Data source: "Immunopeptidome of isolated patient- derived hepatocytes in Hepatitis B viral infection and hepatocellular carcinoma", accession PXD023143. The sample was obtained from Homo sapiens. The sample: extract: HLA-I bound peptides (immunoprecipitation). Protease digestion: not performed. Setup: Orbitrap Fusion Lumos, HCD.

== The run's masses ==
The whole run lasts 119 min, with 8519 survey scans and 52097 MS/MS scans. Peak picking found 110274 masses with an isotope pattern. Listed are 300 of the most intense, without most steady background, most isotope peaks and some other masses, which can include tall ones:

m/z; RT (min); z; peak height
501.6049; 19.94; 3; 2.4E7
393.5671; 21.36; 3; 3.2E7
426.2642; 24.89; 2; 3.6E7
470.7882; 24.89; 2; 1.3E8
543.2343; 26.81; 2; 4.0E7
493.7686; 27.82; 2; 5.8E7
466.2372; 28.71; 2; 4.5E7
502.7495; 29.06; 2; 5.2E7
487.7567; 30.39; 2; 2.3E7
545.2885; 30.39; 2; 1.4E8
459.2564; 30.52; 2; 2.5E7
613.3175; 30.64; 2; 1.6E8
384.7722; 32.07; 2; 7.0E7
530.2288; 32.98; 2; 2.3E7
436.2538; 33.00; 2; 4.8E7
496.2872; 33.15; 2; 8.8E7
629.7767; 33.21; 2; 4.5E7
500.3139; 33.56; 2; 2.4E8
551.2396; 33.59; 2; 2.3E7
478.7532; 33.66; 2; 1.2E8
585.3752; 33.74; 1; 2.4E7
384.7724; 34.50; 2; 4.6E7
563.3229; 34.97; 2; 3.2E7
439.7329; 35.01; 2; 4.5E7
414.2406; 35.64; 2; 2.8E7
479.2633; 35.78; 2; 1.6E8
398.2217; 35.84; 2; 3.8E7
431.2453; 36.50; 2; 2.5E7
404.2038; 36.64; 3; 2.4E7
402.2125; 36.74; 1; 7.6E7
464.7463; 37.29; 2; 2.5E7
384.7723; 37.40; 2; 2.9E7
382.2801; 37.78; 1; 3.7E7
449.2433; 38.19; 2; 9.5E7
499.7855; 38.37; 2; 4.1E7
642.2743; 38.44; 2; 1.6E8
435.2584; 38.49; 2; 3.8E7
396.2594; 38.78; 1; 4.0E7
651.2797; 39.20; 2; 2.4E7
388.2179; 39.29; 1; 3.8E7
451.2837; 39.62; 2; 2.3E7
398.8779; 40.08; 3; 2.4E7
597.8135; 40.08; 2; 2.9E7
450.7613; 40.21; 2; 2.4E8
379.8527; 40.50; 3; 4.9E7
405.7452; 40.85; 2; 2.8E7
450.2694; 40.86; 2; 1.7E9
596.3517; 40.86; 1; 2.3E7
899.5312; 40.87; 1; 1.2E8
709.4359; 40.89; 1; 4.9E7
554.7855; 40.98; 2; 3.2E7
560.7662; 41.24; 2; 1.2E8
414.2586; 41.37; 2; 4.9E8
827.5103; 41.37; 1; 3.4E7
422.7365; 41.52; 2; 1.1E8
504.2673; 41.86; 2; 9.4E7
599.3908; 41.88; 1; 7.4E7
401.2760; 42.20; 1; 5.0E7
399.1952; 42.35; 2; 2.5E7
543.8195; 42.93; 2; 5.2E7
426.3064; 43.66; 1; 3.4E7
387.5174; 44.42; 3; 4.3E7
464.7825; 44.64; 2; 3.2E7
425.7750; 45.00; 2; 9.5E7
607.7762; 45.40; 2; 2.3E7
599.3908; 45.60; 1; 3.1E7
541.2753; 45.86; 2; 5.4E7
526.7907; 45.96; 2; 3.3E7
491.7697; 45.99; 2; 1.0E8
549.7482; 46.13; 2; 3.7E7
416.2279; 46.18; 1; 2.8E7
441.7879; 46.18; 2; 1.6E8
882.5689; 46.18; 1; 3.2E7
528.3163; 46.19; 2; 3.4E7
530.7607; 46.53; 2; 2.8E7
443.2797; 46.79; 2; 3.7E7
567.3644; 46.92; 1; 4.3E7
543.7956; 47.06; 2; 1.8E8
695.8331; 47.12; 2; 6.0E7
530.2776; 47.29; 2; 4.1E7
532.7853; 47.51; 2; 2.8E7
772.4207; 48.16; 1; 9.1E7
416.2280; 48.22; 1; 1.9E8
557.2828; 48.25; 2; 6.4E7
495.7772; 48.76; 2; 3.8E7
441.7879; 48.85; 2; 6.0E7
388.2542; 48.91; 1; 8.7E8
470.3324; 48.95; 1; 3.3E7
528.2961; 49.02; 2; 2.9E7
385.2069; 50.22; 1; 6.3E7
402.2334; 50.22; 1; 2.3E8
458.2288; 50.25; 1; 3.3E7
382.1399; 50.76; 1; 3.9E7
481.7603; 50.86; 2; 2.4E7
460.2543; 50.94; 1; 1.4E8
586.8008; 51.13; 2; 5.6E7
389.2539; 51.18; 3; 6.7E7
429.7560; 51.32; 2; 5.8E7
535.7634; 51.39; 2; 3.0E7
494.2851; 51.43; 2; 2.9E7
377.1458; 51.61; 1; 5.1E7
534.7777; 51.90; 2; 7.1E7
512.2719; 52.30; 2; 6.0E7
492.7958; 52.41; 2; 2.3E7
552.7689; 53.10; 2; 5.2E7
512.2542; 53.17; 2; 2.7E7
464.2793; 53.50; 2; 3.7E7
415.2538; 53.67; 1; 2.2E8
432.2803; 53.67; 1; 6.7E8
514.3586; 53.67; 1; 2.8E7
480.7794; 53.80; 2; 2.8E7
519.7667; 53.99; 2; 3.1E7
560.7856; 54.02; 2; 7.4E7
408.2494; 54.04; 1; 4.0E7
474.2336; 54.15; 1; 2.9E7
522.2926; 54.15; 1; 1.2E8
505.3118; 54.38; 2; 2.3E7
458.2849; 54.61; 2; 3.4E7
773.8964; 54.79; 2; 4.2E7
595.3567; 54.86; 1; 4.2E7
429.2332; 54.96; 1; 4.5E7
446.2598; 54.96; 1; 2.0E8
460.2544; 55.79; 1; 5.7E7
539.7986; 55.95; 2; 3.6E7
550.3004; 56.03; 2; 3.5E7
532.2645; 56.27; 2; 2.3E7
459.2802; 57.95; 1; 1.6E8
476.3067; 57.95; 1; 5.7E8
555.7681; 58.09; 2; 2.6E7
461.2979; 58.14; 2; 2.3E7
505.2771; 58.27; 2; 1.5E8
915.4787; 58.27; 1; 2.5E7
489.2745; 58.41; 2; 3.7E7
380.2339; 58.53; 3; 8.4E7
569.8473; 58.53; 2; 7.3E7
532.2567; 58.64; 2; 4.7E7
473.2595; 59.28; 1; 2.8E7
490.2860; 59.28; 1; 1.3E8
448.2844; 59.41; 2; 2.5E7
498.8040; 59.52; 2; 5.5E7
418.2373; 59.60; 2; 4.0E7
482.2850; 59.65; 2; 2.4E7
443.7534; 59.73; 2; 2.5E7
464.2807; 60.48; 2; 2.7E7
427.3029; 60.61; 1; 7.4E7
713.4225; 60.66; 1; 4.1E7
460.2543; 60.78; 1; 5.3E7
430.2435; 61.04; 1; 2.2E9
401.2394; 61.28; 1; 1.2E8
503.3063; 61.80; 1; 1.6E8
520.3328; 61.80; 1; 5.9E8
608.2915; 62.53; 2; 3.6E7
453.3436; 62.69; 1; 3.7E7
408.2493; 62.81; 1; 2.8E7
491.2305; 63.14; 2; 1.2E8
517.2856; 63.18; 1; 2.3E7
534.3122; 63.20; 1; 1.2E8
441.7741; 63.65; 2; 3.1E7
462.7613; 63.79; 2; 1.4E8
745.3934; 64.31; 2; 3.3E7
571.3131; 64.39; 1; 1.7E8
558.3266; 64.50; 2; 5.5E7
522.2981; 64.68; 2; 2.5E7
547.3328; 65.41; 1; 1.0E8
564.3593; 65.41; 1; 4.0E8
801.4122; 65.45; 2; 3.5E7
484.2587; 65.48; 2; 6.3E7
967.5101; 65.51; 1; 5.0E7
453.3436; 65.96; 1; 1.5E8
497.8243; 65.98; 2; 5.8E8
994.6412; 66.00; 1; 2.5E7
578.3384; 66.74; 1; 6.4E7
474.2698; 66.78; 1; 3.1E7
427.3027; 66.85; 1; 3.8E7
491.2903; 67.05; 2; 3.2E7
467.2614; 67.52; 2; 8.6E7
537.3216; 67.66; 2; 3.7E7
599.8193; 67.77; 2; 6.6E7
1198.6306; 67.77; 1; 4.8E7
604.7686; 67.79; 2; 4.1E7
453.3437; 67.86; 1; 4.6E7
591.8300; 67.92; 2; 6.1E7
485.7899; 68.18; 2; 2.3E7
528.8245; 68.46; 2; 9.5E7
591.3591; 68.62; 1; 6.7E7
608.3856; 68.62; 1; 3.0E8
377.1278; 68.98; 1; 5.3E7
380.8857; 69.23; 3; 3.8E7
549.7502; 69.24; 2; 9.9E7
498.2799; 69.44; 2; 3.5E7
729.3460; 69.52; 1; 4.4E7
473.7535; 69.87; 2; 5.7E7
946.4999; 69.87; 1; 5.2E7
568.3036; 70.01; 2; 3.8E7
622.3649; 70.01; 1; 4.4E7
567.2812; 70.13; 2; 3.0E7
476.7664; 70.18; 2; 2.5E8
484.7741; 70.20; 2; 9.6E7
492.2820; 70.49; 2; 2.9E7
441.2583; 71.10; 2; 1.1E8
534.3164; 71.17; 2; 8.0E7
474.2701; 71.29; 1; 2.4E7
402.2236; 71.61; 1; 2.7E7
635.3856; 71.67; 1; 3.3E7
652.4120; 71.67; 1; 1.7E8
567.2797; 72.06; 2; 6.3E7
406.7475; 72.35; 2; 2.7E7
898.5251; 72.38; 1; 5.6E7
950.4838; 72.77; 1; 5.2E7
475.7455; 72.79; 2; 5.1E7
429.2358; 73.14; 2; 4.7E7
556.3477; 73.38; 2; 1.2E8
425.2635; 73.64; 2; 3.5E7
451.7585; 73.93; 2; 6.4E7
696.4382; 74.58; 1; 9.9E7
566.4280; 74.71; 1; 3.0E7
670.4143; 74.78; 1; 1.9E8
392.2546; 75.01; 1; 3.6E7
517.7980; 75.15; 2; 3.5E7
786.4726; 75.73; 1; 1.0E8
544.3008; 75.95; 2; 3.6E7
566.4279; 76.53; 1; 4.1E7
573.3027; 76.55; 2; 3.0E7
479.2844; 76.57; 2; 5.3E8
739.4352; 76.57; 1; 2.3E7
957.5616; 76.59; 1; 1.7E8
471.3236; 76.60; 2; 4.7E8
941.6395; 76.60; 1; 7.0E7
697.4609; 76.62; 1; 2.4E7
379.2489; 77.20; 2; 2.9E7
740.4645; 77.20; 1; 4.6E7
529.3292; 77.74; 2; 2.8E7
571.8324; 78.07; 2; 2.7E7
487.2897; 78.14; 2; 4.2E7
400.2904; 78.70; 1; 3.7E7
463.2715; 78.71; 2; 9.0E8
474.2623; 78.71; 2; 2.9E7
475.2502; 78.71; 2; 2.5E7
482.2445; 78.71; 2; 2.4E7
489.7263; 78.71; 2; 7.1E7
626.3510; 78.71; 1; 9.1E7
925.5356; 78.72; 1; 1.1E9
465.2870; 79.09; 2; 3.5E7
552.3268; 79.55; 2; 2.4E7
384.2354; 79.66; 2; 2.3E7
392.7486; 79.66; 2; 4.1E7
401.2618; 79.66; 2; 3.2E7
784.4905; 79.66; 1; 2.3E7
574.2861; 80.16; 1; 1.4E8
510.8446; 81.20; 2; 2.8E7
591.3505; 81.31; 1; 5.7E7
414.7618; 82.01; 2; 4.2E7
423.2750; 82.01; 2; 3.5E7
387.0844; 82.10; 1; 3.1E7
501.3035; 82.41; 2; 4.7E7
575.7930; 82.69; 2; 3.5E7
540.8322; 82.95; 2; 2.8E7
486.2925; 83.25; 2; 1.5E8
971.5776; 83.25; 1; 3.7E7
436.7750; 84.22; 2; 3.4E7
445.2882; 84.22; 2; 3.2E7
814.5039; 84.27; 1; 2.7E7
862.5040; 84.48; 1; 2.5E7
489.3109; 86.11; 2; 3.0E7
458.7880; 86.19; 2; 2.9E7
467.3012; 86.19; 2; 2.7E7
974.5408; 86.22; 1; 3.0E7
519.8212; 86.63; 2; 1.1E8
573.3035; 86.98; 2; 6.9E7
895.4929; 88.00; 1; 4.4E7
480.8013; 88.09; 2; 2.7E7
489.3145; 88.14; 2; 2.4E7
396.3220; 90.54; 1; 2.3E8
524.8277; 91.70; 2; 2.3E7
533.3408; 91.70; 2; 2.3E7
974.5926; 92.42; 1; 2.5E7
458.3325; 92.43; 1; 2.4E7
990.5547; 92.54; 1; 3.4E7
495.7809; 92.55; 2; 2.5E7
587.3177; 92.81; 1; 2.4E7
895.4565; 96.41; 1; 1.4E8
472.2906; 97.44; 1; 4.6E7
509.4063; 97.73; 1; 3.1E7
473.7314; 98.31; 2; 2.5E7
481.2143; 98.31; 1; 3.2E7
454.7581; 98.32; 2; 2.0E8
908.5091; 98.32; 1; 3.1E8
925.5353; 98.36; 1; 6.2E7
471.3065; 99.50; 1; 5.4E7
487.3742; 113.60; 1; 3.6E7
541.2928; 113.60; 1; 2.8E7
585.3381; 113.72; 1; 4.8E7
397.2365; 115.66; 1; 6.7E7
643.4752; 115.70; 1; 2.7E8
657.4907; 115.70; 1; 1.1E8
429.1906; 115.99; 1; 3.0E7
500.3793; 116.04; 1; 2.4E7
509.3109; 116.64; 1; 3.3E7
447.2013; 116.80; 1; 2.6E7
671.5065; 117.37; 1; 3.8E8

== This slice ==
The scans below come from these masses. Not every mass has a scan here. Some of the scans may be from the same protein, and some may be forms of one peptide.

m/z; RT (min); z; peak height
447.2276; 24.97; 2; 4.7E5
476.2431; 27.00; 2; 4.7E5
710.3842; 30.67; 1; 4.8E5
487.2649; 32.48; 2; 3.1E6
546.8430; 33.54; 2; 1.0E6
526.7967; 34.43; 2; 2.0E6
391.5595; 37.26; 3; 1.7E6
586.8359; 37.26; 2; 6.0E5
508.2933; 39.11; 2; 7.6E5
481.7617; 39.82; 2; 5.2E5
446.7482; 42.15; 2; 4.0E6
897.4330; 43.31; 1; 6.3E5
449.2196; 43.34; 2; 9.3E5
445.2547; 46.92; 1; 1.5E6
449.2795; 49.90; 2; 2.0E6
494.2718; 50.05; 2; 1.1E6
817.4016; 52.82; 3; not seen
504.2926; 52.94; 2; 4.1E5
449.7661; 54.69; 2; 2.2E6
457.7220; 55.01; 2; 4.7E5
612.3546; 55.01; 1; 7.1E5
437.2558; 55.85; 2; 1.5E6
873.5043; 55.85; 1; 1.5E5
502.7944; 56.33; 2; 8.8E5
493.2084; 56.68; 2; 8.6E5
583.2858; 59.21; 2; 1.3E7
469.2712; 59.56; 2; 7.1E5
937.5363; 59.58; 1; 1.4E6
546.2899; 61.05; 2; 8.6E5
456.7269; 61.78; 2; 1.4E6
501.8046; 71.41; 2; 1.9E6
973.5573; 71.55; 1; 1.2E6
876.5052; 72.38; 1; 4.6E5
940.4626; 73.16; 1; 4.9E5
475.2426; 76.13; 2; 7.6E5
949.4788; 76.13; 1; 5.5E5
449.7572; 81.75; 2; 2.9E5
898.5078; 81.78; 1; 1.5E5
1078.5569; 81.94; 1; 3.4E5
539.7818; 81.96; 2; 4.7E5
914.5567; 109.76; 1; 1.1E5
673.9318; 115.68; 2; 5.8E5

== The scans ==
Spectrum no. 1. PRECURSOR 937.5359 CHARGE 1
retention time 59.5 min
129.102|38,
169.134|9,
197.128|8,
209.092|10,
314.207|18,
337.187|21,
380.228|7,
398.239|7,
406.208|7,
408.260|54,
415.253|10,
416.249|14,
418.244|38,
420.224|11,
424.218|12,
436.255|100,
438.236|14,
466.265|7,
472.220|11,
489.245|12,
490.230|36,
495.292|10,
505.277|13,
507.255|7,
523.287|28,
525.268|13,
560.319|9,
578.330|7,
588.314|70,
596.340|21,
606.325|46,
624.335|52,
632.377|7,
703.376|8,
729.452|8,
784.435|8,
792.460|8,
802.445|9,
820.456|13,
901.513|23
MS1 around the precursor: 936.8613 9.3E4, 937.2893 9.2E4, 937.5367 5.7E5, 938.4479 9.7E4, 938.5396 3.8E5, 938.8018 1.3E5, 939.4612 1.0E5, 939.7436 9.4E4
Labelled peaks:
* 314.207 = y3 +PVV
* 415.253 = y4 +T
* 729.452 = y7 +KVS
* 209.092 = b2 +[Gln->pyro-Glu]-QP
* 337.187 = b3 +K
* 436.255 = b4 +V
* 523.287 = b5 +S
* 624.335 = b6 +T
* 820.456 = b8 +PV
* 418.244 = b4-18
* 505.277 = b5-18
* 606.325 = b6-18
* 703.376 = b7-18
* 802.445 = b8-18
* 408.260 = a4
* 495.292 = a5
* 596.340 = a6
* 792.460 = a8
* 169.134 = int. PV-28
* 197.128 = int. PV
* 416.249 = int. KVST
Match: [Gln->pyro-Glu]-QPKVSTPVV (99%)

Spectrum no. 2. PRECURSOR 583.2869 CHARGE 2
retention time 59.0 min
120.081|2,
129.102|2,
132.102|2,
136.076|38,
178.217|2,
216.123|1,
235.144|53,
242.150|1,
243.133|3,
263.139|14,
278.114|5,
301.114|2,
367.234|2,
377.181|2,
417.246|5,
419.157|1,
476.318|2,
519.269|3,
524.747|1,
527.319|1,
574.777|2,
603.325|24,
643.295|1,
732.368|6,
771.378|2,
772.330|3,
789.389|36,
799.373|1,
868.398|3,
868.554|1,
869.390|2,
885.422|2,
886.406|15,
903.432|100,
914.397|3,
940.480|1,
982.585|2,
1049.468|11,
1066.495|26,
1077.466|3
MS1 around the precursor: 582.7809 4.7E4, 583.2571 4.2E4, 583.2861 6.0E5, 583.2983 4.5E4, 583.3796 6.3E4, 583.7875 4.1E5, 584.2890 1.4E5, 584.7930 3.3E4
Labelled peaks:
* 132.102 = y1 +L
* 417.246 = y3 +RE
* 603.325 = y4 +W
* 732.368 = y5 +E
* 789.389 = y6 +G
* 903.432 = y7 +N
* 1066.495 = y8 +Y
* 263.139 = b2 +VY
* 377.181 = b3 +N
* 243.133 = y2-18
* 771.378 = y6-18
* 885.422 = y7-18
* 886.406 = y7-17
* 1049.468 = y8-17
* 524.747 = y8-18^2
* 235.144 = a2
* 574.777 = precursor-17^2
* 278.114 = int. YN
* 301.114 = int. NGE
* 136.076 = imm(Y)
Match: VYNGEWREL (99%)

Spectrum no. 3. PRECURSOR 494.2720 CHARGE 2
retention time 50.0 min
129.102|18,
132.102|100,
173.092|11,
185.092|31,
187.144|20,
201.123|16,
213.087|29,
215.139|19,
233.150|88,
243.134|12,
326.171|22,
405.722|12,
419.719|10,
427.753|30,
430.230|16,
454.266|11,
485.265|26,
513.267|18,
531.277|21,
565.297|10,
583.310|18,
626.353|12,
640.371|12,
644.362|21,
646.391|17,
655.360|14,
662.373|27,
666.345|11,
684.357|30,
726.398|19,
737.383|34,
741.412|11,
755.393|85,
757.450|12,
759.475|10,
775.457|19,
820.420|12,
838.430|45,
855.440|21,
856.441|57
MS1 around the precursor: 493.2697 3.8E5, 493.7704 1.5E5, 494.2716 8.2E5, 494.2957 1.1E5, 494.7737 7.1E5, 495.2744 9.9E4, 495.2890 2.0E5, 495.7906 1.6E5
Labelled peaks:
* 132.102 = y1 +I
* 233.150 = y2 +T
* 662.373 = y6
* 775.457 = y7 +L
* 213.087 = b2 +DP
* 326.171 = b3 +L
* 454.266 = b4 +K
* 583.310 = b5 +E
* 684.357 = b6 +T
* 755.393 = b7 +A
* 856.441 = b8 +T
* 215.139 = y2-18
* 644.362 = y6-18
* 757.450 = y7-18
* 427.753 = y8-18^2
* 565.297 = b5-18
* 666.345 = b6-18
* 737.383 = b7-18
* 838.430 = b8-18
* 419.719 = b8-18^2
* 185.092 = a2
* 485.265 = precursor-18^2
* 173.092 = int. TA
* 430.230 = int. KETA
* 640.371 = int. PLKETA
Match: DPLKETATI (99%)

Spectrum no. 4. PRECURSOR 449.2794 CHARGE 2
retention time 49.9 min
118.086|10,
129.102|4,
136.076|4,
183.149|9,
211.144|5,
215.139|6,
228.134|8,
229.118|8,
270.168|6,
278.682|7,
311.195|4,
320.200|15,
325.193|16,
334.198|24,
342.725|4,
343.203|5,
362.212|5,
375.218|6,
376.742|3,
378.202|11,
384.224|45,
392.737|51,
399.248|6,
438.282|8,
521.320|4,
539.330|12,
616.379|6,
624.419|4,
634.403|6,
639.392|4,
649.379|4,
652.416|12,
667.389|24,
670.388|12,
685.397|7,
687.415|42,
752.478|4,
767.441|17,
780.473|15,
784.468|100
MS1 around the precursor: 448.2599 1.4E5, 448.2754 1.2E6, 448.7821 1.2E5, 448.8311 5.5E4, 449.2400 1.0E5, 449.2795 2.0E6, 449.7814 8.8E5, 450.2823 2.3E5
Labelled peaks:
* 118.086 = y1 +V
* 616.379 = y5
* 687.415 = y6 +A
* 784.468 = y7 +P
* 392.737 = y7^2
* 211.144 = b2 +LP
* 438.282 = b4 +AR
* 652.416 = b6 +LT
* 780.473 = b7 +Q
* 228.134 = y2-18
* 229.118 = y2-17
* 670.388 = y6-17
* 767.441 = y7-17
* 384.224 = y7-17^2
* 634.403 = b6-18
* 183.149 = a2
* 624.419 = a6
* 752.478 = a7
* 215.139 = int. LT
* 539.330 = int. PARLT
* 667.389 = int. PARLTQ
Match: LPARLTQV (95%)

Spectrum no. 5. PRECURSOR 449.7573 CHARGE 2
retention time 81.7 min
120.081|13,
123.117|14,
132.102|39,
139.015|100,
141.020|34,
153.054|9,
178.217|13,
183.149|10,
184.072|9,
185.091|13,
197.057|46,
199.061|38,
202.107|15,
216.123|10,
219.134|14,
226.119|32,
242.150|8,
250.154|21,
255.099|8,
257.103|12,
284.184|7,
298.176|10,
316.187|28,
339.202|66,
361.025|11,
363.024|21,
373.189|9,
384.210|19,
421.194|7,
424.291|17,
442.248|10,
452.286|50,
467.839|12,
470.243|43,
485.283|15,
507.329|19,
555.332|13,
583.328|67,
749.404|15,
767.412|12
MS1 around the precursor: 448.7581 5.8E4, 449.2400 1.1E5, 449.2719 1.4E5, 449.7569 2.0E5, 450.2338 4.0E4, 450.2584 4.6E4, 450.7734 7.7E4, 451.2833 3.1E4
Labelled peaks:
* 132.102 = y1 +I
* 219.134 = y2 +S
* 316.187 = y3 +P
* 339.202 = b3 +IPQ
* 452.286 = b4 +I
* 583.328 = b5 +M
* 767.412 = b7 +PS
* 298.176 = y3-18
* 749.404 = b7-18
* 183.149 = a2
* 424.291 = a4
* 555.332 = a5
* 373.189 = int. QIM
* 470.243 = int. PQIM
Match: IPQIMPSI (85%)

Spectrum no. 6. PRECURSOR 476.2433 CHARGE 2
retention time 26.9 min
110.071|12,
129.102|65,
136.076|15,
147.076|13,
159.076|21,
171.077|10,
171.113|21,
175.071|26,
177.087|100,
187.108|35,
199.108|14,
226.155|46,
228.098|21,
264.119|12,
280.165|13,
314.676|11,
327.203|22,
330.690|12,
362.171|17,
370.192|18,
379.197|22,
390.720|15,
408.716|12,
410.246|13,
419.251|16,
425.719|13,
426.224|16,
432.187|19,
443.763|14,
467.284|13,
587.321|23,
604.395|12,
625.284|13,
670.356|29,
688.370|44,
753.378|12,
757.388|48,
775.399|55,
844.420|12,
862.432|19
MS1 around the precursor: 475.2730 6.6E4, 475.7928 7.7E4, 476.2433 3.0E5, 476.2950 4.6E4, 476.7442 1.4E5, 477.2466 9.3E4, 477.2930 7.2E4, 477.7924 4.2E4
Labelled peaks:
* 177.087 = y2 +SA
* 264.119 = y3 +S
* 625.284 = y6 +PYT
* 753.378 = y7 +K
* 425.719 = y8^2 +P
* 199.108 = b2 +TP
* 327.203 = b3 +K
* 587.321 = b5 +PY
* 688.370 = b6 +T
* 775.399 = b7 +S
* 862.432 = b8 +S
* 159.076 = y2-18
* 670.356 = b6-18
* 757.388 = b7-18
* 379.197 = b7-18^2
* 844.420 = b8-18
* 171.113 = a2
* 147.076 = int. SS-28
* 175.071 = int. SS
* 226.155 = int. PK
* 362.171 = int. PYT
* 136.076 = imm(Y)
Match: TPKPYTSSA (99%)

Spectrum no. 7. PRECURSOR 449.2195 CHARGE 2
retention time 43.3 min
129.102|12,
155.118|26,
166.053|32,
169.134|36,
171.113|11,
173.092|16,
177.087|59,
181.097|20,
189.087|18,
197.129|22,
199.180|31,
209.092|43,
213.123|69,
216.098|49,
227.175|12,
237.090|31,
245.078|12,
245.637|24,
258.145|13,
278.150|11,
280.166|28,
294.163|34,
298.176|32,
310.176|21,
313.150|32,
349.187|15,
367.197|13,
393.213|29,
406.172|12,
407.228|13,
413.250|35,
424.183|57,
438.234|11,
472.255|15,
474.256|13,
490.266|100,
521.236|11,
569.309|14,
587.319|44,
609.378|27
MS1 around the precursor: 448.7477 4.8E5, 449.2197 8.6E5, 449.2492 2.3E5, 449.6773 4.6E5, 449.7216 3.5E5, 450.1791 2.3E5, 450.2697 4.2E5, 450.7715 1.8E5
Labelled peaks:
* 177.087 = y2 +SA
* 474.256 = y5 +PVT
* 209.092 = b2 +[Gln->pyro-Glu]-QP
* 424.183 = b4 +SQ
* 521.236 = b5 +P
* 406.172 = b4-18
* 181.097 = a2
Match: [Gln->pyro-Glu]-QPSQPVTSA (99%)

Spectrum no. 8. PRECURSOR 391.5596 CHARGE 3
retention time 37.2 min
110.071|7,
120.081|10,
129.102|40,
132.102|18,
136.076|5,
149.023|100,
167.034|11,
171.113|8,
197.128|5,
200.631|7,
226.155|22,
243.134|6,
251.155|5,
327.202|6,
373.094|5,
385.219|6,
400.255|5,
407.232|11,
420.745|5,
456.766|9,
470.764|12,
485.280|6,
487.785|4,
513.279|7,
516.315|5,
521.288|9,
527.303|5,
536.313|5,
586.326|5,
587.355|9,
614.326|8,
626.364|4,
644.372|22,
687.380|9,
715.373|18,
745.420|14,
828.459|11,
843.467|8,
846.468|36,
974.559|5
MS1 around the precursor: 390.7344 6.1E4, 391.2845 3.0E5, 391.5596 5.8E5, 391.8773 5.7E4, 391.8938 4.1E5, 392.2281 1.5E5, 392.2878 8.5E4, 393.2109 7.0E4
Labelled peaks:
* 132.102 = y1 +L
* 516.315 = y4 +RVE
* 587.355 = y5 +A
* 644.372 = y6 +G
* 745.420 = y7 +T
* 846.468 = y8 +T
* 974.559 = y9 +K
* 487.785 = y9^2
* 536.313 = y10^2 +P
* 327.202 = b3 +TPK
* 586.326 = b6 +TTG
* 407.232 = b8^2 +AR
* 456.766 = b9^2 +V
* 521.288 = b10^2 +E
* 243.134 = y2-18
* 626.364 = y6-18
* 828.459 = y8-18
* 527.303 = y10-18^2
* 171.113 = a2
* 385.219 = int. RVE
Match: TPKTTGARVEL (99%)

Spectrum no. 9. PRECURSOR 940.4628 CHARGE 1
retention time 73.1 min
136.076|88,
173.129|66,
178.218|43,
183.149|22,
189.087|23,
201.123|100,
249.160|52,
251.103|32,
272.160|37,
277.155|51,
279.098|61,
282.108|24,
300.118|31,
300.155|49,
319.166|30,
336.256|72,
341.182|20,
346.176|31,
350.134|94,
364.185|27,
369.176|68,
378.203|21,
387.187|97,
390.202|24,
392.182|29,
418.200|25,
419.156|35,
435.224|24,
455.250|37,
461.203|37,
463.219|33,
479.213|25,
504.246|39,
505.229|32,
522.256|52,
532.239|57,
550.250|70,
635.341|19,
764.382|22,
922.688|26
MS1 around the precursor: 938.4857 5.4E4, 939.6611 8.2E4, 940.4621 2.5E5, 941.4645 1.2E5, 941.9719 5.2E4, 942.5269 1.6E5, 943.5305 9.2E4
Labelled peaks:
* 201.123 = b2 +SL
* 272.160 = b3 +A
* 387.187 = b4 +D
* 550.250 = b5 +Y
* 764.382 = b7 +LT
* 369.176 = b4-18
* 532.239 = b5-18
* 173.129 = a2
* 522.256 = a5
* 300.155 = int. LAD
* 350.134 = int. ADY
* 378.203 = int. YLT
* 392.182 = int. DYL
* 463.219 = int. LADY
* 136.076 = imm(Y)
Match: SLADYLTSA (98%)

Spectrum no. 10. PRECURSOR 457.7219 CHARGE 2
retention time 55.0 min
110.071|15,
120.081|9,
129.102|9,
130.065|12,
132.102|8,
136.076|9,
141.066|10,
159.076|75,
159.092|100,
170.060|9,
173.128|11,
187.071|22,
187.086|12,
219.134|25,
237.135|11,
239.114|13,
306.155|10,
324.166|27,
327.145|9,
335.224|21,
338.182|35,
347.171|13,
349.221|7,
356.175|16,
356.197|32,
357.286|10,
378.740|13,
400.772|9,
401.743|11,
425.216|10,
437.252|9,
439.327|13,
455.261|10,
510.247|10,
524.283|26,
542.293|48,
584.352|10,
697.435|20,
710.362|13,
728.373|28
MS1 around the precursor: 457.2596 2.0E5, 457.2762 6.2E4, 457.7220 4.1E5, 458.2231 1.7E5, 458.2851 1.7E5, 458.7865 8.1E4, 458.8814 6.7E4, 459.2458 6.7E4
Labelled peaks:
* 219.134 = y2 +TV
* 356.197 = y3 +H
* 455.261 = y4 +V
* 542.293 = y5 +S
* 728.373 = y6 +W
* 187.071 = b2 +DA
* 338.182 = y3-18
* 437.252 = y4-18
* 524.283 = y5-18
* 710.362 = y6-18
* 159.076 = a2
* 237.135 = int. VH
* 239.114 = int. HT
* 306.155 = int. SVH-18
* 324.166 = int. SVH
* 425.216 = int. SVHT
* 510.247 = int. WSVH
* 110.071 = imm(H)
* 159.092 = imm(W)
Match: DAWSVHTV (99%)

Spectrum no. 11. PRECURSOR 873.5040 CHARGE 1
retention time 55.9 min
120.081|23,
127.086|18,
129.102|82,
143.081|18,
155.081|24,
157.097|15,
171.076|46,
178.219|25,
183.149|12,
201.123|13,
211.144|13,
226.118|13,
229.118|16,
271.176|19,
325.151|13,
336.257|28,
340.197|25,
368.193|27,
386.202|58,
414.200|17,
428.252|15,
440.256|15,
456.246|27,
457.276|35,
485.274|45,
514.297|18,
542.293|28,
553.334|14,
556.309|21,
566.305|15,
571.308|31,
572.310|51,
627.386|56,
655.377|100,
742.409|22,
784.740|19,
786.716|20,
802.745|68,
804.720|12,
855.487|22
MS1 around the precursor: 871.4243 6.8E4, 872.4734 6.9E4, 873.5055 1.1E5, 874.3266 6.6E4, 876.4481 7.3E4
Labelled peaks:
* 271.176 = b3 +KAA
* 386.202 = b4 +D
* 485.274 = b5 +V
* 542.293 = b6 +G
* 655.377 = b7 +I
* 742.409 = b8 +S
* 201.123 = y2-18
* 368.193 = b4-18
* 457.276 = a5
* 514.297 = a6
* 627.386 = a7
* 855.487 = precursor-18
Match: KAADVGISL (99%)

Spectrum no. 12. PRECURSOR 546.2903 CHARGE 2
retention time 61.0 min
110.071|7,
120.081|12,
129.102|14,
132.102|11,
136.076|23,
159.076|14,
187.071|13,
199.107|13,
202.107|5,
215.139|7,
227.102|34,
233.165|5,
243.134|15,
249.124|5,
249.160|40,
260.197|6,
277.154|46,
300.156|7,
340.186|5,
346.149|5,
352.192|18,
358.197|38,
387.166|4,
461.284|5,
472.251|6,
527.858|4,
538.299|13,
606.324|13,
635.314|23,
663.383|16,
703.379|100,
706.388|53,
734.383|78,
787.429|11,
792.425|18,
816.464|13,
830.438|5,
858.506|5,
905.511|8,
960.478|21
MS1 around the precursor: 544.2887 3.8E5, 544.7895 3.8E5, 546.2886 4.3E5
Labelled peaks:
* 132.102 = y1 +L
* 260.197 = y2 +K
* 663.383 = y5 +FQQ
* 792.425 = y6 +E
* 905.511 = y7 +L
* 187.071 = b2 +DA
* 300.156 = b3 +L
* 960.478 = b8
* 159.076 = a2
* 120.081 = imm(F)
Match: DALEFQQKL (98%)

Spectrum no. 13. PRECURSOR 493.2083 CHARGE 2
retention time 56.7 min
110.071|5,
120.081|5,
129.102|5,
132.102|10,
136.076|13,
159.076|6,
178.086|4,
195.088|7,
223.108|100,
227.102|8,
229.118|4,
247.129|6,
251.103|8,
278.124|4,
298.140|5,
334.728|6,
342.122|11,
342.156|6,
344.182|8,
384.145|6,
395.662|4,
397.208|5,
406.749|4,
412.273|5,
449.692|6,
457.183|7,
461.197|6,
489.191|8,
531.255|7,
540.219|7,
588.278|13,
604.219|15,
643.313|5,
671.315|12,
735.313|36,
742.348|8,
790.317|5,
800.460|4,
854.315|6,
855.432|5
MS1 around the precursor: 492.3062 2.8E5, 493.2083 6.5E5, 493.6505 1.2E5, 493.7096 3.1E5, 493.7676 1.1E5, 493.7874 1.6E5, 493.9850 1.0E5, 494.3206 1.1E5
Labelled peaks:
* 132.102 = y1 +L
* 247.129 = y2 +D
* 531.255 = y4 +HF
* 588.278 = y5 +G
* 735.313 = y6 +M[Oxidation]
* 449.692 = y7^2 +Y
* 251.103 = b2 +SY
* 854.315 = b7
* 229.118 = y2-18
* 671.315 = y6-64
* 790.317 = b7-64
* 223.108 = a2
* 195.088 = int. GH
* 342.122 = int. M[Oxidation]GH
* 342.156 = int. GHF
* 457.183 = int. GHFD
* 489.191 = int. M[Oxidation]GHF
* 110.071 = imm(H)
* 120.081 = imm(F)
* 136.076 = imm(Y)
Match: SYM[Oxidation]GHFDL (99%)

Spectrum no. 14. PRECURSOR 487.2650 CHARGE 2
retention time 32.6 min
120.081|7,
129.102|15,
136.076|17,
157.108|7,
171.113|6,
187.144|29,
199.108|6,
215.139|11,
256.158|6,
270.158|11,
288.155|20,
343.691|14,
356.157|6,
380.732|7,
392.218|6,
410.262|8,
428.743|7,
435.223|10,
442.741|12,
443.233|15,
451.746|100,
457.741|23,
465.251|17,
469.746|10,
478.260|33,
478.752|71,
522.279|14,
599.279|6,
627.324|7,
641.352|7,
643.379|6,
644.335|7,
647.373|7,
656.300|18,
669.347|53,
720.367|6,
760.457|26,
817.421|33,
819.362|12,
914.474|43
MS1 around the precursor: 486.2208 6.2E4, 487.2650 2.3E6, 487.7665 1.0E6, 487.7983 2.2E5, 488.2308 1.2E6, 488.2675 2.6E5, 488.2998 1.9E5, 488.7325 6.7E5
Labelled peaks:
* 288.155 = y3 +PTA
* 435.223 = y4 +F
* 720.367 = y6 +RE
* 817.421 = y7 +P
* 410.262 = b3 +RPR
* 270.158 = b4^2 +E
* 343.691 = b5^2 +F
* 392.218 = b6^2 +P
* 442.741 = b7^2 +T
* 522.279 = b4-17
* 669.347 = b5-17
* 478.260 = precursor-18^2
* 478.752 = precursor-17^2
* 171.113 = int. PT-28
* 199.108 = int. PT
* 627.324 = int. PREFP
* 120.081 = imm(F)
Match: RPREFPTA (99%)

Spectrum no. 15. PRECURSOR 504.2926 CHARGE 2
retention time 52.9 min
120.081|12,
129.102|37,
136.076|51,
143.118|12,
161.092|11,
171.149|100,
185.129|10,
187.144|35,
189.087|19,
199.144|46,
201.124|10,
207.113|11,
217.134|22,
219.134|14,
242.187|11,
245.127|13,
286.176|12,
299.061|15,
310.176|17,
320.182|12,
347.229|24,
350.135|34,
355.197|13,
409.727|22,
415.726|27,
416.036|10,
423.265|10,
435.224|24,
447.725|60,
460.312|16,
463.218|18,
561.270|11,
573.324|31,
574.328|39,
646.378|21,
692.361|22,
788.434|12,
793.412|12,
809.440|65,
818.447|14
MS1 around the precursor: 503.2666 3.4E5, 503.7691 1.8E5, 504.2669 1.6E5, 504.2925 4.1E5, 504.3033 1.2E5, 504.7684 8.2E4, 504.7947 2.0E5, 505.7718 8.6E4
Labelled peaks:
* 219.134 = y2 +TV
* 347.229 = y3 +K
* 460.312 = y4 +I
* 646.378 = y6 +AD
* 809.440 = y7 +Y
* 199.144 = b2 +VV
* 201.124 = y2-18
* 171.149 = a2
* 350.135 = int. YAD
* 463.218 = int. YADI
* 136.076 = imm(Y)
Match: VVYADIKTV (85%); VVEGYIKIS (15%)

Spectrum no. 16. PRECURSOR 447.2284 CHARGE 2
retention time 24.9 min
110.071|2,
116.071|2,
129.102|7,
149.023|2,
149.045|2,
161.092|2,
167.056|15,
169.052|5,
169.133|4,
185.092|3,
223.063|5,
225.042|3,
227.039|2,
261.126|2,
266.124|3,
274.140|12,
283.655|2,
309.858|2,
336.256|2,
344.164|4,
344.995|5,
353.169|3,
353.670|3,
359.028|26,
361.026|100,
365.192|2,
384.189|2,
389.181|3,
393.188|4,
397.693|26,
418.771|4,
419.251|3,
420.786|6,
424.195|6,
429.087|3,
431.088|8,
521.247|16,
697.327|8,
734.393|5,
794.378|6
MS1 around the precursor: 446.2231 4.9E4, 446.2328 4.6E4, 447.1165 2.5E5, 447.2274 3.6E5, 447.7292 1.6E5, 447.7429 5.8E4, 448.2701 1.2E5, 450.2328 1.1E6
Labelled peaks:
* 274.140 = y3 +PSA
* 697.327 = y7
* 794.378 = y8 +P
* 397.693 = y8^2
* 384.189 = y4-18
* 521.247 = y5-18
* 261.126 = y5-18^2
* 389.181 = y8-17^2
* 169.133 = a2
* 393.188 = int. PSAH
* 424.195 = int. SAHQ
* 110.071 = imm(H)
Match: VPSAHQPSA (90%)

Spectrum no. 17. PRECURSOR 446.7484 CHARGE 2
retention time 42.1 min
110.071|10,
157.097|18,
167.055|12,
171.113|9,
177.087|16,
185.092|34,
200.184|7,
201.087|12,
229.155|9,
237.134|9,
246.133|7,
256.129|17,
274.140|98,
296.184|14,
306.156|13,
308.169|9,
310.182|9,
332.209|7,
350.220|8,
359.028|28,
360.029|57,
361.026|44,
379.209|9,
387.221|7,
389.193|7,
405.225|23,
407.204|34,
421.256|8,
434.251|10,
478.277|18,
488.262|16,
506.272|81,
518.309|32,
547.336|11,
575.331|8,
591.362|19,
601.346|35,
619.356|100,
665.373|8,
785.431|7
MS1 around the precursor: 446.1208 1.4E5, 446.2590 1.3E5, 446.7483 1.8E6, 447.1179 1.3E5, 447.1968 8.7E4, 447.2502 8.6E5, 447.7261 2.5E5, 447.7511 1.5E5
Labelled peaks:
* 177.087 = y2 +SA
* 274.140 = y3 +P
* 387.221 = y4 +L
* 407.204 = b4
* 506.272 = b5 +V
* 619.356 = b6 +L
* 310.182 = b6^2
* 256.129 = y3-18
* 389.193 = b4-18
* 488.262 = b5-18
* 601.346 = b6-18
* 785.431 = b8-18
* 171.113 = a2
* 379.209 = a4
* 478.277 = a5
* 591.362 = a6
* 157.097 = int. PS-28
* 185.092 = int. PS
* 237.134 = int. HV
* 306.156 = int. PAH
* 308.169 = int. AHV
* 350.220 = int. HVL
* 405.225 = int. PAHV
* 421.256 = int. AHVL
* 518.309 = int. PAHVL
* 110.071 = imm(H)
Match: TPAHVLPSA (99%)

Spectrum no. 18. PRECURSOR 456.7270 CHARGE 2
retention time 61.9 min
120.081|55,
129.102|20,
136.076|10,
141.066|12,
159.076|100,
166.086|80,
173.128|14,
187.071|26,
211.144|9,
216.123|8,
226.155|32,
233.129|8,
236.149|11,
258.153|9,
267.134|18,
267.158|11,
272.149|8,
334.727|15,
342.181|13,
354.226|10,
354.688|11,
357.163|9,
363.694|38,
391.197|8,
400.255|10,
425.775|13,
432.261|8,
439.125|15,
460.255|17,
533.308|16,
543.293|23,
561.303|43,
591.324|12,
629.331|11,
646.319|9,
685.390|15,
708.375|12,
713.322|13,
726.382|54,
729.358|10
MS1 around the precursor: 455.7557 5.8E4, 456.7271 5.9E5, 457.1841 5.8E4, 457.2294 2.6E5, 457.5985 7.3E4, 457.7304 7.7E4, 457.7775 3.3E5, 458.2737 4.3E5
Labelled peaks:
* 166.086 = y1 +F
* 267.134 = y2 +T
* 629.331 = y5 +KSF
* 726.382 = y6 +P
* 363.694 = y6^2
* 187.071 = b2 +DA
* 646.319 = b6
* 708.375 = y6-18
* 354.688 = y6-18^2
* 729.358 = b7-18
* 159.076 = a2
* 226.155 = int. PK
* 460.255 = int. PKSF
* 561.303 = int. PKSFT
* 120.081 = imm(F)
Match: DAPKSFTF (75%)

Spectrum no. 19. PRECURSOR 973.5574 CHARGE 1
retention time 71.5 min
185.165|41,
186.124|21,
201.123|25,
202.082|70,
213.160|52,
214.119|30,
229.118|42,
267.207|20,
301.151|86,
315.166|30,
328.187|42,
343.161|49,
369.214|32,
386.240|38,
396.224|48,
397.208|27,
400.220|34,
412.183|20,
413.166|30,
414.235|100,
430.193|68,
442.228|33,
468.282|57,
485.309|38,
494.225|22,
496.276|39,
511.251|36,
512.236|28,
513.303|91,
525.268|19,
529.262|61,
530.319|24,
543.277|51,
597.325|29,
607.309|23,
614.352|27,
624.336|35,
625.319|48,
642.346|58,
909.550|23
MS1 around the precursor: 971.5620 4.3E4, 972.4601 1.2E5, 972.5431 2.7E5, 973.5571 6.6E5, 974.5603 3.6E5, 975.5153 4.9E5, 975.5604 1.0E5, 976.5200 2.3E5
Labelled peaks:
* 202.082 = b2 +SN
* 301.151 = b3 +V
* 430.193 = b4 +E
* 529.262 = b5 +V
* 642.346 = b6 +L
* 201.123 = y2-18
* 412.183 = b4-18
* 413.166 = b4-17
* 511.251 = b5-18
* 512.236 = b5-17
* 624.336 = b6-18
* 625.319 = b6-17
* 614.352 = a6
* 328.187 = int. VEV
* 343.161 = int. NVE
* 442.228 = int. NVEV
Match: SNVEVLILS (85%); VLSNVEVTL (5%)

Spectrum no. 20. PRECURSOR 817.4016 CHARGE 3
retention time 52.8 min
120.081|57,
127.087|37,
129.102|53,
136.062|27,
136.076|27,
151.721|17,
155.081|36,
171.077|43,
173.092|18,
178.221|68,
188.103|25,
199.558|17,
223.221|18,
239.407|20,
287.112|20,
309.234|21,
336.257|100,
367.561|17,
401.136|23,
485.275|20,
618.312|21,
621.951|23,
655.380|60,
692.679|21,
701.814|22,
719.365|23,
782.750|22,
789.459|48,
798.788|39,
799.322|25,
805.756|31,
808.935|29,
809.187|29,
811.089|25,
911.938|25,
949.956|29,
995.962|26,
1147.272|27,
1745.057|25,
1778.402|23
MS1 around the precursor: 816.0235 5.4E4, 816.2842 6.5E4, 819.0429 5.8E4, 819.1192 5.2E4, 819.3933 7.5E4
Labelled peaks: none
Match: no reliable match

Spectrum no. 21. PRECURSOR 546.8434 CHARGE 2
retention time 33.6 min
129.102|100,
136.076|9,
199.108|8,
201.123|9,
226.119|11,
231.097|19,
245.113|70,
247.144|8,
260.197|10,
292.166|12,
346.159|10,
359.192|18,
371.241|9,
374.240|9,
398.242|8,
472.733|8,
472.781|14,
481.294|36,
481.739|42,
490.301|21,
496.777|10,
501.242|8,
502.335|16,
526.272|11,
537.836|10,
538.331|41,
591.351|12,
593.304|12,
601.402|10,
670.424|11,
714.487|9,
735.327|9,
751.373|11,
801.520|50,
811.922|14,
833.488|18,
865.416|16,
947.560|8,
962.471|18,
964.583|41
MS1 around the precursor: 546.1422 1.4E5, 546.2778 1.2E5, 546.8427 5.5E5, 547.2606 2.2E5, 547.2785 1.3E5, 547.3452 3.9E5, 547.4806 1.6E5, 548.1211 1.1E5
Labelled peaks:
* 260.197 = y2 +KI
* 374.240 = y3 +N
* 502.335 = y4 +K
* 601.402 = y5 +V
* 714.487 = y6 +L
* 801.520 = y7 +S
* 964.583 = y8 +Y
* 292.166 = b2 +KY
* 591.351 = b5 +SLV
* 833.488 = b7 +KN
* 481.294 = b8^2 +K
* 947.560 = y8-17
* 472.781 = b8-17^2
* 537.836 = precursor-18^2
* 538.331 = precursor-17^2
* 371.241 = int. KNK
* 136.076 = imm(Y)
Match: KYSLVKNKI (99%)
Probable second peptide in the scan: MPNGTPHPTAA/2 at m/z 547.26, with y4 359.192, y6 593.304, b7 735.327, y8 751.373, y9 865.416, y10 962.471

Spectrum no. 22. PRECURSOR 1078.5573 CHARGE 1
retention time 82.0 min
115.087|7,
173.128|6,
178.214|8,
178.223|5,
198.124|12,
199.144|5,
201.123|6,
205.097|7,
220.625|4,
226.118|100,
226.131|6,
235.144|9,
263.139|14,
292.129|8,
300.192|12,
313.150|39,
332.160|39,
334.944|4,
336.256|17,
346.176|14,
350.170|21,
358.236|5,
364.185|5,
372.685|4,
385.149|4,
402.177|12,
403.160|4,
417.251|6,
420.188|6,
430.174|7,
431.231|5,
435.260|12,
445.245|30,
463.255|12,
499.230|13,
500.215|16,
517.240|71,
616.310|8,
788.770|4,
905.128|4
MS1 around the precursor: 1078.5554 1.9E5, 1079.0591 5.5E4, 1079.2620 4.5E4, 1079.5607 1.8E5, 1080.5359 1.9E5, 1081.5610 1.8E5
Labelled peaks:
* 205.097 = y1 +W
* 292.129 = y2 +S
* 420.188 = y3 +Q
* 517.240 = y4 +P
* 616.310 = y5 +V
* 263.139 = b2 +VY
* 350.170 = b3 +S
* 463.255 = b4 +I
* 402.177 = y3-18
* 499.230 = y4-18
* 500.215 = y4-17
* 445.245 = b4-18
* 235.144 = a2
* 435.260 = a4
* 300.192 = int. SIV
* 313.150 = int. PQS
* 346.176 = int. YSI-18
* 364.185 = int. YSI
Match: VYSIVPQSW (99%)

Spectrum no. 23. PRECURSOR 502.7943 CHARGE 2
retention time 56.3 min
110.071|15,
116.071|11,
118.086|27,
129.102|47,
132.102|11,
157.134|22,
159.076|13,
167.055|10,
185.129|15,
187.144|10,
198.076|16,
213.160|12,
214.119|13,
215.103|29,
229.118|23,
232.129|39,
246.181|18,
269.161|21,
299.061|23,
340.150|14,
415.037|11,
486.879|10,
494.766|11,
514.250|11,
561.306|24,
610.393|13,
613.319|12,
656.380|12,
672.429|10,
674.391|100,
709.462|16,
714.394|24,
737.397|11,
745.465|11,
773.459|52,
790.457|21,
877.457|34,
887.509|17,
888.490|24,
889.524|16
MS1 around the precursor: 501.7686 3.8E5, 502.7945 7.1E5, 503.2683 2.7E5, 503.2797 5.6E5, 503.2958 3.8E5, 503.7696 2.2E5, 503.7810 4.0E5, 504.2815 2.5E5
Labelled peaks:
* 118.086 = y1 +V
* 232.129 = y2 +N
* 561.306 = b5
* 674.391 = b6 +L
* 773.459 = b7 +V
* 887.509 = b8 +N
* 214.119 = y2-18
* 215.103 = y2-17
* 610.393 = b6-64
* 656.380 = b6-18
* 709.462 = b7-64
* 745.465 = a7
Match: KLM[Oxidation]TALVNV (99%)

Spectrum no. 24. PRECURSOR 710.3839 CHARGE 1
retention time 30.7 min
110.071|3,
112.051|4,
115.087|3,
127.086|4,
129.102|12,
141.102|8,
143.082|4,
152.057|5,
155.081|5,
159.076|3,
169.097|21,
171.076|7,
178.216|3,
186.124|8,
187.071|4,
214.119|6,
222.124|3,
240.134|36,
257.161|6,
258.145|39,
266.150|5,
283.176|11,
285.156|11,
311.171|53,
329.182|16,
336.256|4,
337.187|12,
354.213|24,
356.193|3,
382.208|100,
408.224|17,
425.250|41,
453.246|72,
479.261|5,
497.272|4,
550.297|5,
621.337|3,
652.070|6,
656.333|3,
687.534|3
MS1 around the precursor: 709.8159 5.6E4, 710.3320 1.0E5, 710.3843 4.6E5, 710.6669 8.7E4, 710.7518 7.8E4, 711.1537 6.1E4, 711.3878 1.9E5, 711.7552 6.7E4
Labelled peaks:
* 258.145 = y3 +PAA
* 329.182 = y4 +A
* 169.097 = b2 +PA
* 240.134 = b3 +A
* 311.171 = b4 +A
* 382.208 = b5 +A
* 453.246 = b6 +A
* 550.297 = b7 +P
* 621.337 = b8 +A
* 143.082 = y2-18
* 141.102 = a2
* 283.176 = a4
* 354.213 = a5
* 425.250 = a6
* 214.119 = int. AAA
* 285.156 = int. AAAA
Match: PAAAAAPAA (30%); AAAPAAPAA (25%); PAAAAPAAA (25%); AAAAPAAPA (10%)

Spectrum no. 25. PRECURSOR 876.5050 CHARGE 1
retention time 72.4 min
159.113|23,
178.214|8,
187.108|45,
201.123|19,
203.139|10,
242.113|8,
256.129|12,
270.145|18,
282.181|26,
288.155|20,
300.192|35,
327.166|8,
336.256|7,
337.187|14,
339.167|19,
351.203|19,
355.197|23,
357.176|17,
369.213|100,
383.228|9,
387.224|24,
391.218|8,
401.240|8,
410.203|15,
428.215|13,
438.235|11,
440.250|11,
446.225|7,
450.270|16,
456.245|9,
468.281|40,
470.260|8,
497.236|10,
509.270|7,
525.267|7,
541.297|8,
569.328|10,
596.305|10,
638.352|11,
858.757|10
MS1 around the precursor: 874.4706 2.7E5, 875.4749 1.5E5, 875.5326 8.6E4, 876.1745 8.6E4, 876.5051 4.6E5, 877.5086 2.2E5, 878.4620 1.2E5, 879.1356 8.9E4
Labelled peaks:
* 203.139 = y2 +AL
* 391.218 = y4 +TS
* 187.108 = b2 +SV
* 300.192 = b3 +I
* 387.224 = b4 +S
* 369.213 = b4-18
* 468.281 = b5-18
* 569.328 = b6-18
* 159.113 = a2
* 201.123 = int. IS
* 270.145 = int. SVT-18
* 288.155 = int. SVT
* 401.240 = int. ISVT
Match: SVISVTSAL (95%)

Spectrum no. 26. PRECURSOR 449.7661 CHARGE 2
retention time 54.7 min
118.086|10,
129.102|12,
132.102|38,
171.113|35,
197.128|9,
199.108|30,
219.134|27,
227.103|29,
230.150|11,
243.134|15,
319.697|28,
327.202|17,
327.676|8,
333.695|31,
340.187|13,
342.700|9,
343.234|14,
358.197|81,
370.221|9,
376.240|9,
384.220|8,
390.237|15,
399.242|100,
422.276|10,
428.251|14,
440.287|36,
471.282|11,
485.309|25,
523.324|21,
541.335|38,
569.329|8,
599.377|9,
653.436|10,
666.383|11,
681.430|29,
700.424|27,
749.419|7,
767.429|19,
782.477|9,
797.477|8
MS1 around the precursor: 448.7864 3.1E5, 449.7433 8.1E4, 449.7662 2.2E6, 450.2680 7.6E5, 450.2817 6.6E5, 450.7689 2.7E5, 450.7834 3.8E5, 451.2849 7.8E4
Labelled peaks:
* 132.102 = y1 +I
* 358.197 = y3 +PE
* 471.282 = y4 +I
* 599.377 = y5 +K
* 700.424 = y6 +T
* 797.477 = y7 +P
* 399.242 = y7^2
* 199.108 = b2 +TP
* 428.251 = b4 +TK
* 541.335 = b5 +I
* 319.697 = b6^2 +P
* 767.429 = b7 +E
* 384.220 = b7^2
* 243.134 = y2-18
* 340.187 = y3-18
* 390.237 = y7-18^2
* 523.324 = b5-18
* 749.419 = b7-18
* 171.113 = a2
* 227.103 = int. PE
* 230.150 = int. TK
* 327.202 = int. PTK
* 343.234 = int. TKI
* 440.287 = int. PTKI
* 666.383 = int. PTKIPE
Match: TPTKIPEI (99%)

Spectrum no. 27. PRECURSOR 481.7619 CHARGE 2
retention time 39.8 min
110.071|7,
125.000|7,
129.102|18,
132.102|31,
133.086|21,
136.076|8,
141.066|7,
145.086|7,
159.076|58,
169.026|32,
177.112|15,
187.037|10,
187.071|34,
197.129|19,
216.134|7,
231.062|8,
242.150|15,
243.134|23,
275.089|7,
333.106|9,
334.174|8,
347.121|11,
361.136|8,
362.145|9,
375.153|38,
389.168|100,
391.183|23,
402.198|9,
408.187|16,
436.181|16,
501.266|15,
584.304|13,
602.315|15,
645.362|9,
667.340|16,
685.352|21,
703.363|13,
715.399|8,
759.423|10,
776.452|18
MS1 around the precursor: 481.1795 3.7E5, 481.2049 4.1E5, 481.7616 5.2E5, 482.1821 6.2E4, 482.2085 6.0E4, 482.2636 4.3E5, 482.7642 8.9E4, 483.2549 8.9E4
Labelled peaks:
* 132.102 = y1 +I
* 776.452 = y7
* 187.071 = b2 +DA
* 402.198 = b4 +SK
* 501.266 = b5 +V
* 602.315 = b6 +T
* 703.363 = b7 +T
* 242.150 = y2-18
* 243.134 = y2-17
* 759.423 = y7-17
* 584.304 = b6-18
* 685.352 = b7-18
* 159.076 = a2
Match: DASKVTTQI (99%)

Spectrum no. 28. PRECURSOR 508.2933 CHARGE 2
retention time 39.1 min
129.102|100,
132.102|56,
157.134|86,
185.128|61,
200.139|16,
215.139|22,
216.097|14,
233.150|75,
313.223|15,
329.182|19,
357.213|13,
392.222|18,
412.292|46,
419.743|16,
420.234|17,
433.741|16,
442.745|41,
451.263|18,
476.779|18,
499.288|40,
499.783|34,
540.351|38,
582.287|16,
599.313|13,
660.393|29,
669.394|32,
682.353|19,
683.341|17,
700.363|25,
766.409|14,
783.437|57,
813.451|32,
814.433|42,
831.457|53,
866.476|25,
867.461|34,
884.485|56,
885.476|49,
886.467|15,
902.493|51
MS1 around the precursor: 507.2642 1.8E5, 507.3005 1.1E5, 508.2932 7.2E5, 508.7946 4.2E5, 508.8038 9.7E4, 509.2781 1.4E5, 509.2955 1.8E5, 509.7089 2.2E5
Labelled peaks:
* 132.102 = y1 +I
* 233.150 = y2 +T
* 831.457 = y7
* 902.493 = y8 +A
* 185.128 = b2 +LA
* 313.223 = b3 +K
* 412.292 = b4 +V
* 540.351 = b5 +Q
* 669.394 = b6 +E
* 783.437 = b7 +N
* 392.222 = b7^2
* 884.485 = b8 +T
* 442.745 = b8^2
* 215.139 = y2-18
* 329.182 = y3-18
* 813.451 = y7-18
* 814.433 = y7-17
* 885.476 = y8-17
* 766.409 = b7-17
* 866.476 = b8-18
* 867.461 = b8-17
* 433.741 = b8-18^2
* 157.134 = a2
* 499.288 = precursor-18^2
* 499.783 = precursor-17^2
* 200.139 = int. AK
* 216.097 = int. NT
Match: LAKVQENTI (99%)

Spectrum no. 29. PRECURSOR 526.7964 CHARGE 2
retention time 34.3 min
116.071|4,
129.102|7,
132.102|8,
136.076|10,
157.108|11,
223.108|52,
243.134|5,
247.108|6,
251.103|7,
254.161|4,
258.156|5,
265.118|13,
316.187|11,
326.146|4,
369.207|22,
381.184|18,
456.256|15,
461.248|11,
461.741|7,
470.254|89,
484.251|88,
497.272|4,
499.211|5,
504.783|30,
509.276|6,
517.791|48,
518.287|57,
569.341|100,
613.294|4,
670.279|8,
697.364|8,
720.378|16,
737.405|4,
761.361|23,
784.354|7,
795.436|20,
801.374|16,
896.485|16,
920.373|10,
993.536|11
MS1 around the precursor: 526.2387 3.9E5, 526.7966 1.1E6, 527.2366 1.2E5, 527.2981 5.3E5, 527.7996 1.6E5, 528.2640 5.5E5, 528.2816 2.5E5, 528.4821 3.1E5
Labelled peaks:
* 132.102 = y1 +L
* 316.187 = y3 +PS
* 569.341 = y5 +PR
* 795.436 = y7 +PE
* 896.485 = y8 +T
* 258.156 = b2 +RT
* 484.251 = b4 +PE
* 737.405 = b6 +PR
* 369.207 = b6^2
* 461.248 = b8^2 +PS
* 720.378 = b6-17
* 456.256 = a4
* 517.791 = precursor-18^2
* 518.287 = precursor-17^2
* 254.161 = int. PR
Match: RTPEPRPSL (99%)

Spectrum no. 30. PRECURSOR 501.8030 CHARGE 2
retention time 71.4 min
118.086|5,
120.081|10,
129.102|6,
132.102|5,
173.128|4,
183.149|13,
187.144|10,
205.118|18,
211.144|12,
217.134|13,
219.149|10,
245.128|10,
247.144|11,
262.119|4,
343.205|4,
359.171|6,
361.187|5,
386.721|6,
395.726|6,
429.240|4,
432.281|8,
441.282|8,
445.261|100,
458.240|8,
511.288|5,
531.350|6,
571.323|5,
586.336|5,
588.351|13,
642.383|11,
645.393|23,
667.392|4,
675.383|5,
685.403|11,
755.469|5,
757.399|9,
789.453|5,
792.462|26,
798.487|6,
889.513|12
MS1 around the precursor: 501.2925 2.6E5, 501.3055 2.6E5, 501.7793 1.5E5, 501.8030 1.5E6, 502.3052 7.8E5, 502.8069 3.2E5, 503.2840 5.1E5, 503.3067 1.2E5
Labelled peaks:
* 118.086 = y1 +V
* 205.118 = y2 +S
* 432.281 = y4 +KV
* 531.350 = y5 +V
* 645.393 = y6 +N
* 792.462 = y7 +F
* 889.513 = y8 +P
* 445.261 = y8^2
* 211.144 = b2 +LP
* 571.323 = b5 +FNV
* 798.487 = b7 +KV
* 183.149 = a2
* 217.134 = int. PF-28
* 245.128 = int. PF
* 262.119 = int. FN
* 359.171 = int. PFN
* 361.187 = int. FNV
* 441.282 = int. NVKV
* 458.240 = int. PFNV
* 586.336 = int. PFNVK
* 685.403 = int. PFNVKV
* 120.081 = imm(F)
Match: LPFNVKVSV (99%)

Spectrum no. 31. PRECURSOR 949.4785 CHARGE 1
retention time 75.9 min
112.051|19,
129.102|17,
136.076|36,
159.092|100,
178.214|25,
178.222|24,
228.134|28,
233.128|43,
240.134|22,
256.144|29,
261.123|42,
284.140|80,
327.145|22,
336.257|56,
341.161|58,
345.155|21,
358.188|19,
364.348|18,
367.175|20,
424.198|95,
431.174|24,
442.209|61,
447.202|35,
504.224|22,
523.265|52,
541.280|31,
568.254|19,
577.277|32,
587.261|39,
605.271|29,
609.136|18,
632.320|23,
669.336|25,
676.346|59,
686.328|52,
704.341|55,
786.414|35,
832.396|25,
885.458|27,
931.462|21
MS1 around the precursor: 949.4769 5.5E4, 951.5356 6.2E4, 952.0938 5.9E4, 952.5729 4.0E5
Labelled peaks:
* 786.414 = y7
* 261.123 = b2 +YP
* 447.202 = b3 +W
* 504.224 = b4 +G
* 605.271 = b5 +T
* 704.341 = b6 +V
* 832.396 = b7 +Q
* 228.134 = y2-18
* 587.261 = b5-18
* 686.328 = b6-18
* 233.128 = a2
* 577.277 = a5
* 676.346 = a6
* 931.462 = precursor-18
* 327.145 = int. WGT-18
* 341.161 = int. PWG
* 345.155 = int. WGT
* 442.209 = int. PWGT
* 669.336 = int. PWGTVQ
* 136.076 = imm(Y)
* 159.092 = imm(W)
Match: YPWGTVQV (99%)

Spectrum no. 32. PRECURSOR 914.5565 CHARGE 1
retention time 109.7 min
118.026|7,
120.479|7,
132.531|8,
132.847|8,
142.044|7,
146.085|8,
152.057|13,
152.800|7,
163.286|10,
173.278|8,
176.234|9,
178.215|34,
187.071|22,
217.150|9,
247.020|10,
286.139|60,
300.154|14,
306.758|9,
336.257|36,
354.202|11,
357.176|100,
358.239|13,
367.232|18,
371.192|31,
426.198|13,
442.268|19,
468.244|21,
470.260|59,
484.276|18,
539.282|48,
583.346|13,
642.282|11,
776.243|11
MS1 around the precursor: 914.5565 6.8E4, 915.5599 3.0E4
Labelled peaks:
* 187.071 = b2 +DA
* 286.139 = b3 +V
* 357.176 = b4 +A
* 470.260 = b5 +L
* 583.346 = b6 +L
* 442.268 = a5
Match: DAVALLSLI (70%); IDAGLLSII (20%); DAILGLLSL (5%)

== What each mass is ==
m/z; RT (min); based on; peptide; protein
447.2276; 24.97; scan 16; VPSAHQPSA; ZNRF2
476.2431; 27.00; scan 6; TPKPYTSSA; TJP1
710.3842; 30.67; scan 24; PAAAAAPAA (only a guess); -
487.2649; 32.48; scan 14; RPREFPTA; THEMIS (or a close relative)
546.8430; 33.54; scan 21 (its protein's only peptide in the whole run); KYSLVKNKI; S100A16 (rests on one peptide)
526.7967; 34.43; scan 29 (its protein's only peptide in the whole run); RTPEPRPSL; PGLYRP2 (rests on one peptide)
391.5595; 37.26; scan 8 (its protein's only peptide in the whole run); TPKTTGARVEL; CNP (rests on one peptide)
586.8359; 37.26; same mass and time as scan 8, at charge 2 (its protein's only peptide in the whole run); TPKTTGARVEL; CNP (rests on one peptide)
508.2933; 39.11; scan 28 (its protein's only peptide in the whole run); LAKVQENTI; GPCPD1 (rests on one peptide)
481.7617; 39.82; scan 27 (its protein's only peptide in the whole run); DASKVTTQI; SLK (rests on one peptide)
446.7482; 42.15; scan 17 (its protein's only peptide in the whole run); TPAHVLPSA; WDR75 (rests on one peptide)
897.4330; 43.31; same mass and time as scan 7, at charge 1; [Gln->pyro-Glu]-QPSQPVTSA; TJP1
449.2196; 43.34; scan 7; [Gln->pyro-Glu]-QPSQPVTSA; TJP1
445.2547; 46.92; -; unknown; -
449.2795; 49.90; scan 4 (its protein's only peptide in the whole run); LPARLTQV; CEP68 (rests on one peptide)
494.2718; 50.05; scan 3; DPLKETATI; WDFY3
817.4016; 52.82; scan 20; unknown; -
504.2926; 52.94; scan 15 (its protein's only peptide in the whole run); VVYADIKTV; CLECL1P (rests on one peptide)
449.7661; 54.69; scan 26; TPTKIPEI; SLC40A1
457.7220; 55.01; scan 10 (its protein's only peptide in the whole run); DAWSVHTV; TTC38 (rests on one peptide)
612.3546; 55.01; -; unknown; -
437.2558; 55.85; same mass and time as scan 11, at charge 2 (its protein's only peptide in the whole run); KAADVGISL; ATP13A2 (rests on one peptide)
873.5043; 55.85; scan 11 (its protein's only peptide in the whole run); KAADVGISL; ATP13A2 (rests on one peptide)
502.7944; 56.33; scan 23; KLM[Oxidation]TALVNV; STAG2 (or a close relative)
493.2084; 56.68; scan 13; SYM[Oxidation]GHFDL; SF3B5
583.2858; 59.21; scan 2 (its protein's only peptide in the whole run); VYNGEWREL; C8A (rests on one peptide)
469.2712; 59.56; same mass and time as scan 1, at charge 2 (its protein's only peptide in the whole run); [Gln->pyro-Glu]-QPKVSTPVV; WAC (rests on one peptide)
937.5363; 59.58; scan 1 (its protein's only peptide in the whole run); [Gln->pyro-Glu]-QPKVSTPVV; WAC (rests on one peptide)
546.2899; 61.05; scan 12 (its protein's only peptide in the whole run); DALEFQQKL; FYCO1 (rests on one peptide)
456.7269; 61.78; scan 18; DAPKSFTF (uncertain); KIF1C, if the peptide is right
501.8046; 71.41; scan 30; LPFNVKVSV; THEMIS
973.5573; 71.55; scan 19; SNVEVLILS; -
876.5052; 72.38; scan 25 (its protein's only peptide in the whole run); SVISVTSAL; NEK1 (rests on one peptide)
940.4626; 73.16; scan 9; SLADYLTSA; SLC40A1
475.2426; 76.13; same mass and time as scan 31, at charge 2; YPWGTVQV; SEPTIN6
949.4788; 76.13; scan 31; YPWGTVQV; SEPTIN6
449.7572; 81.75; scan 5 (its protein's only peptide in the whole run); IPQIMPSI; SMAD5 (rests on one peptide)
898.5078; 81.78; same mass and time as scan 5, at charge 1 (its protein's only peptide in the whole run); IPQIMPSI; SMAD5 (rests on one peptide)
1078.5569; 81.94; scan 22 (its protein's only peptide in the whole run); VYSIVPQSW; LARP4 (rests on one peptide)
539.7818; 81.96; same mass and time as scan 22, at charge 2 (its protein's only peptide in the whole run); VYSIVPQSW; LARP4 (rests on one peptide)
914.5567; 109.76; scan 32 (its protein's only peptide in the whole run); DAVALLSLI (uncertain); CXorf38, if the peptide is right (rests on one peptide)
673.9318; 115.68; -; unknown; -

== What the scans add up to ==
- Scans 6 and 7: 2 peptides of Tight junction protein 1 (TJP1, Q07157). These scans cover residues 1437-1445 and 1528-1536 of its 1748 residues.
- Scans 9 and 26: 2 peptides of Ferroportin (SLC40A1, Q9NP59). These scans cover residues 16-24 and 419-426 of its 571 residues.
- Scans 14 and 30: 2 peptides of Protein THEMIS (THEMIS, Q8N1K5). These scans cover residues 345-352 and 455-463 of its 641 residues. 1 of the peptides could also come from a close relative.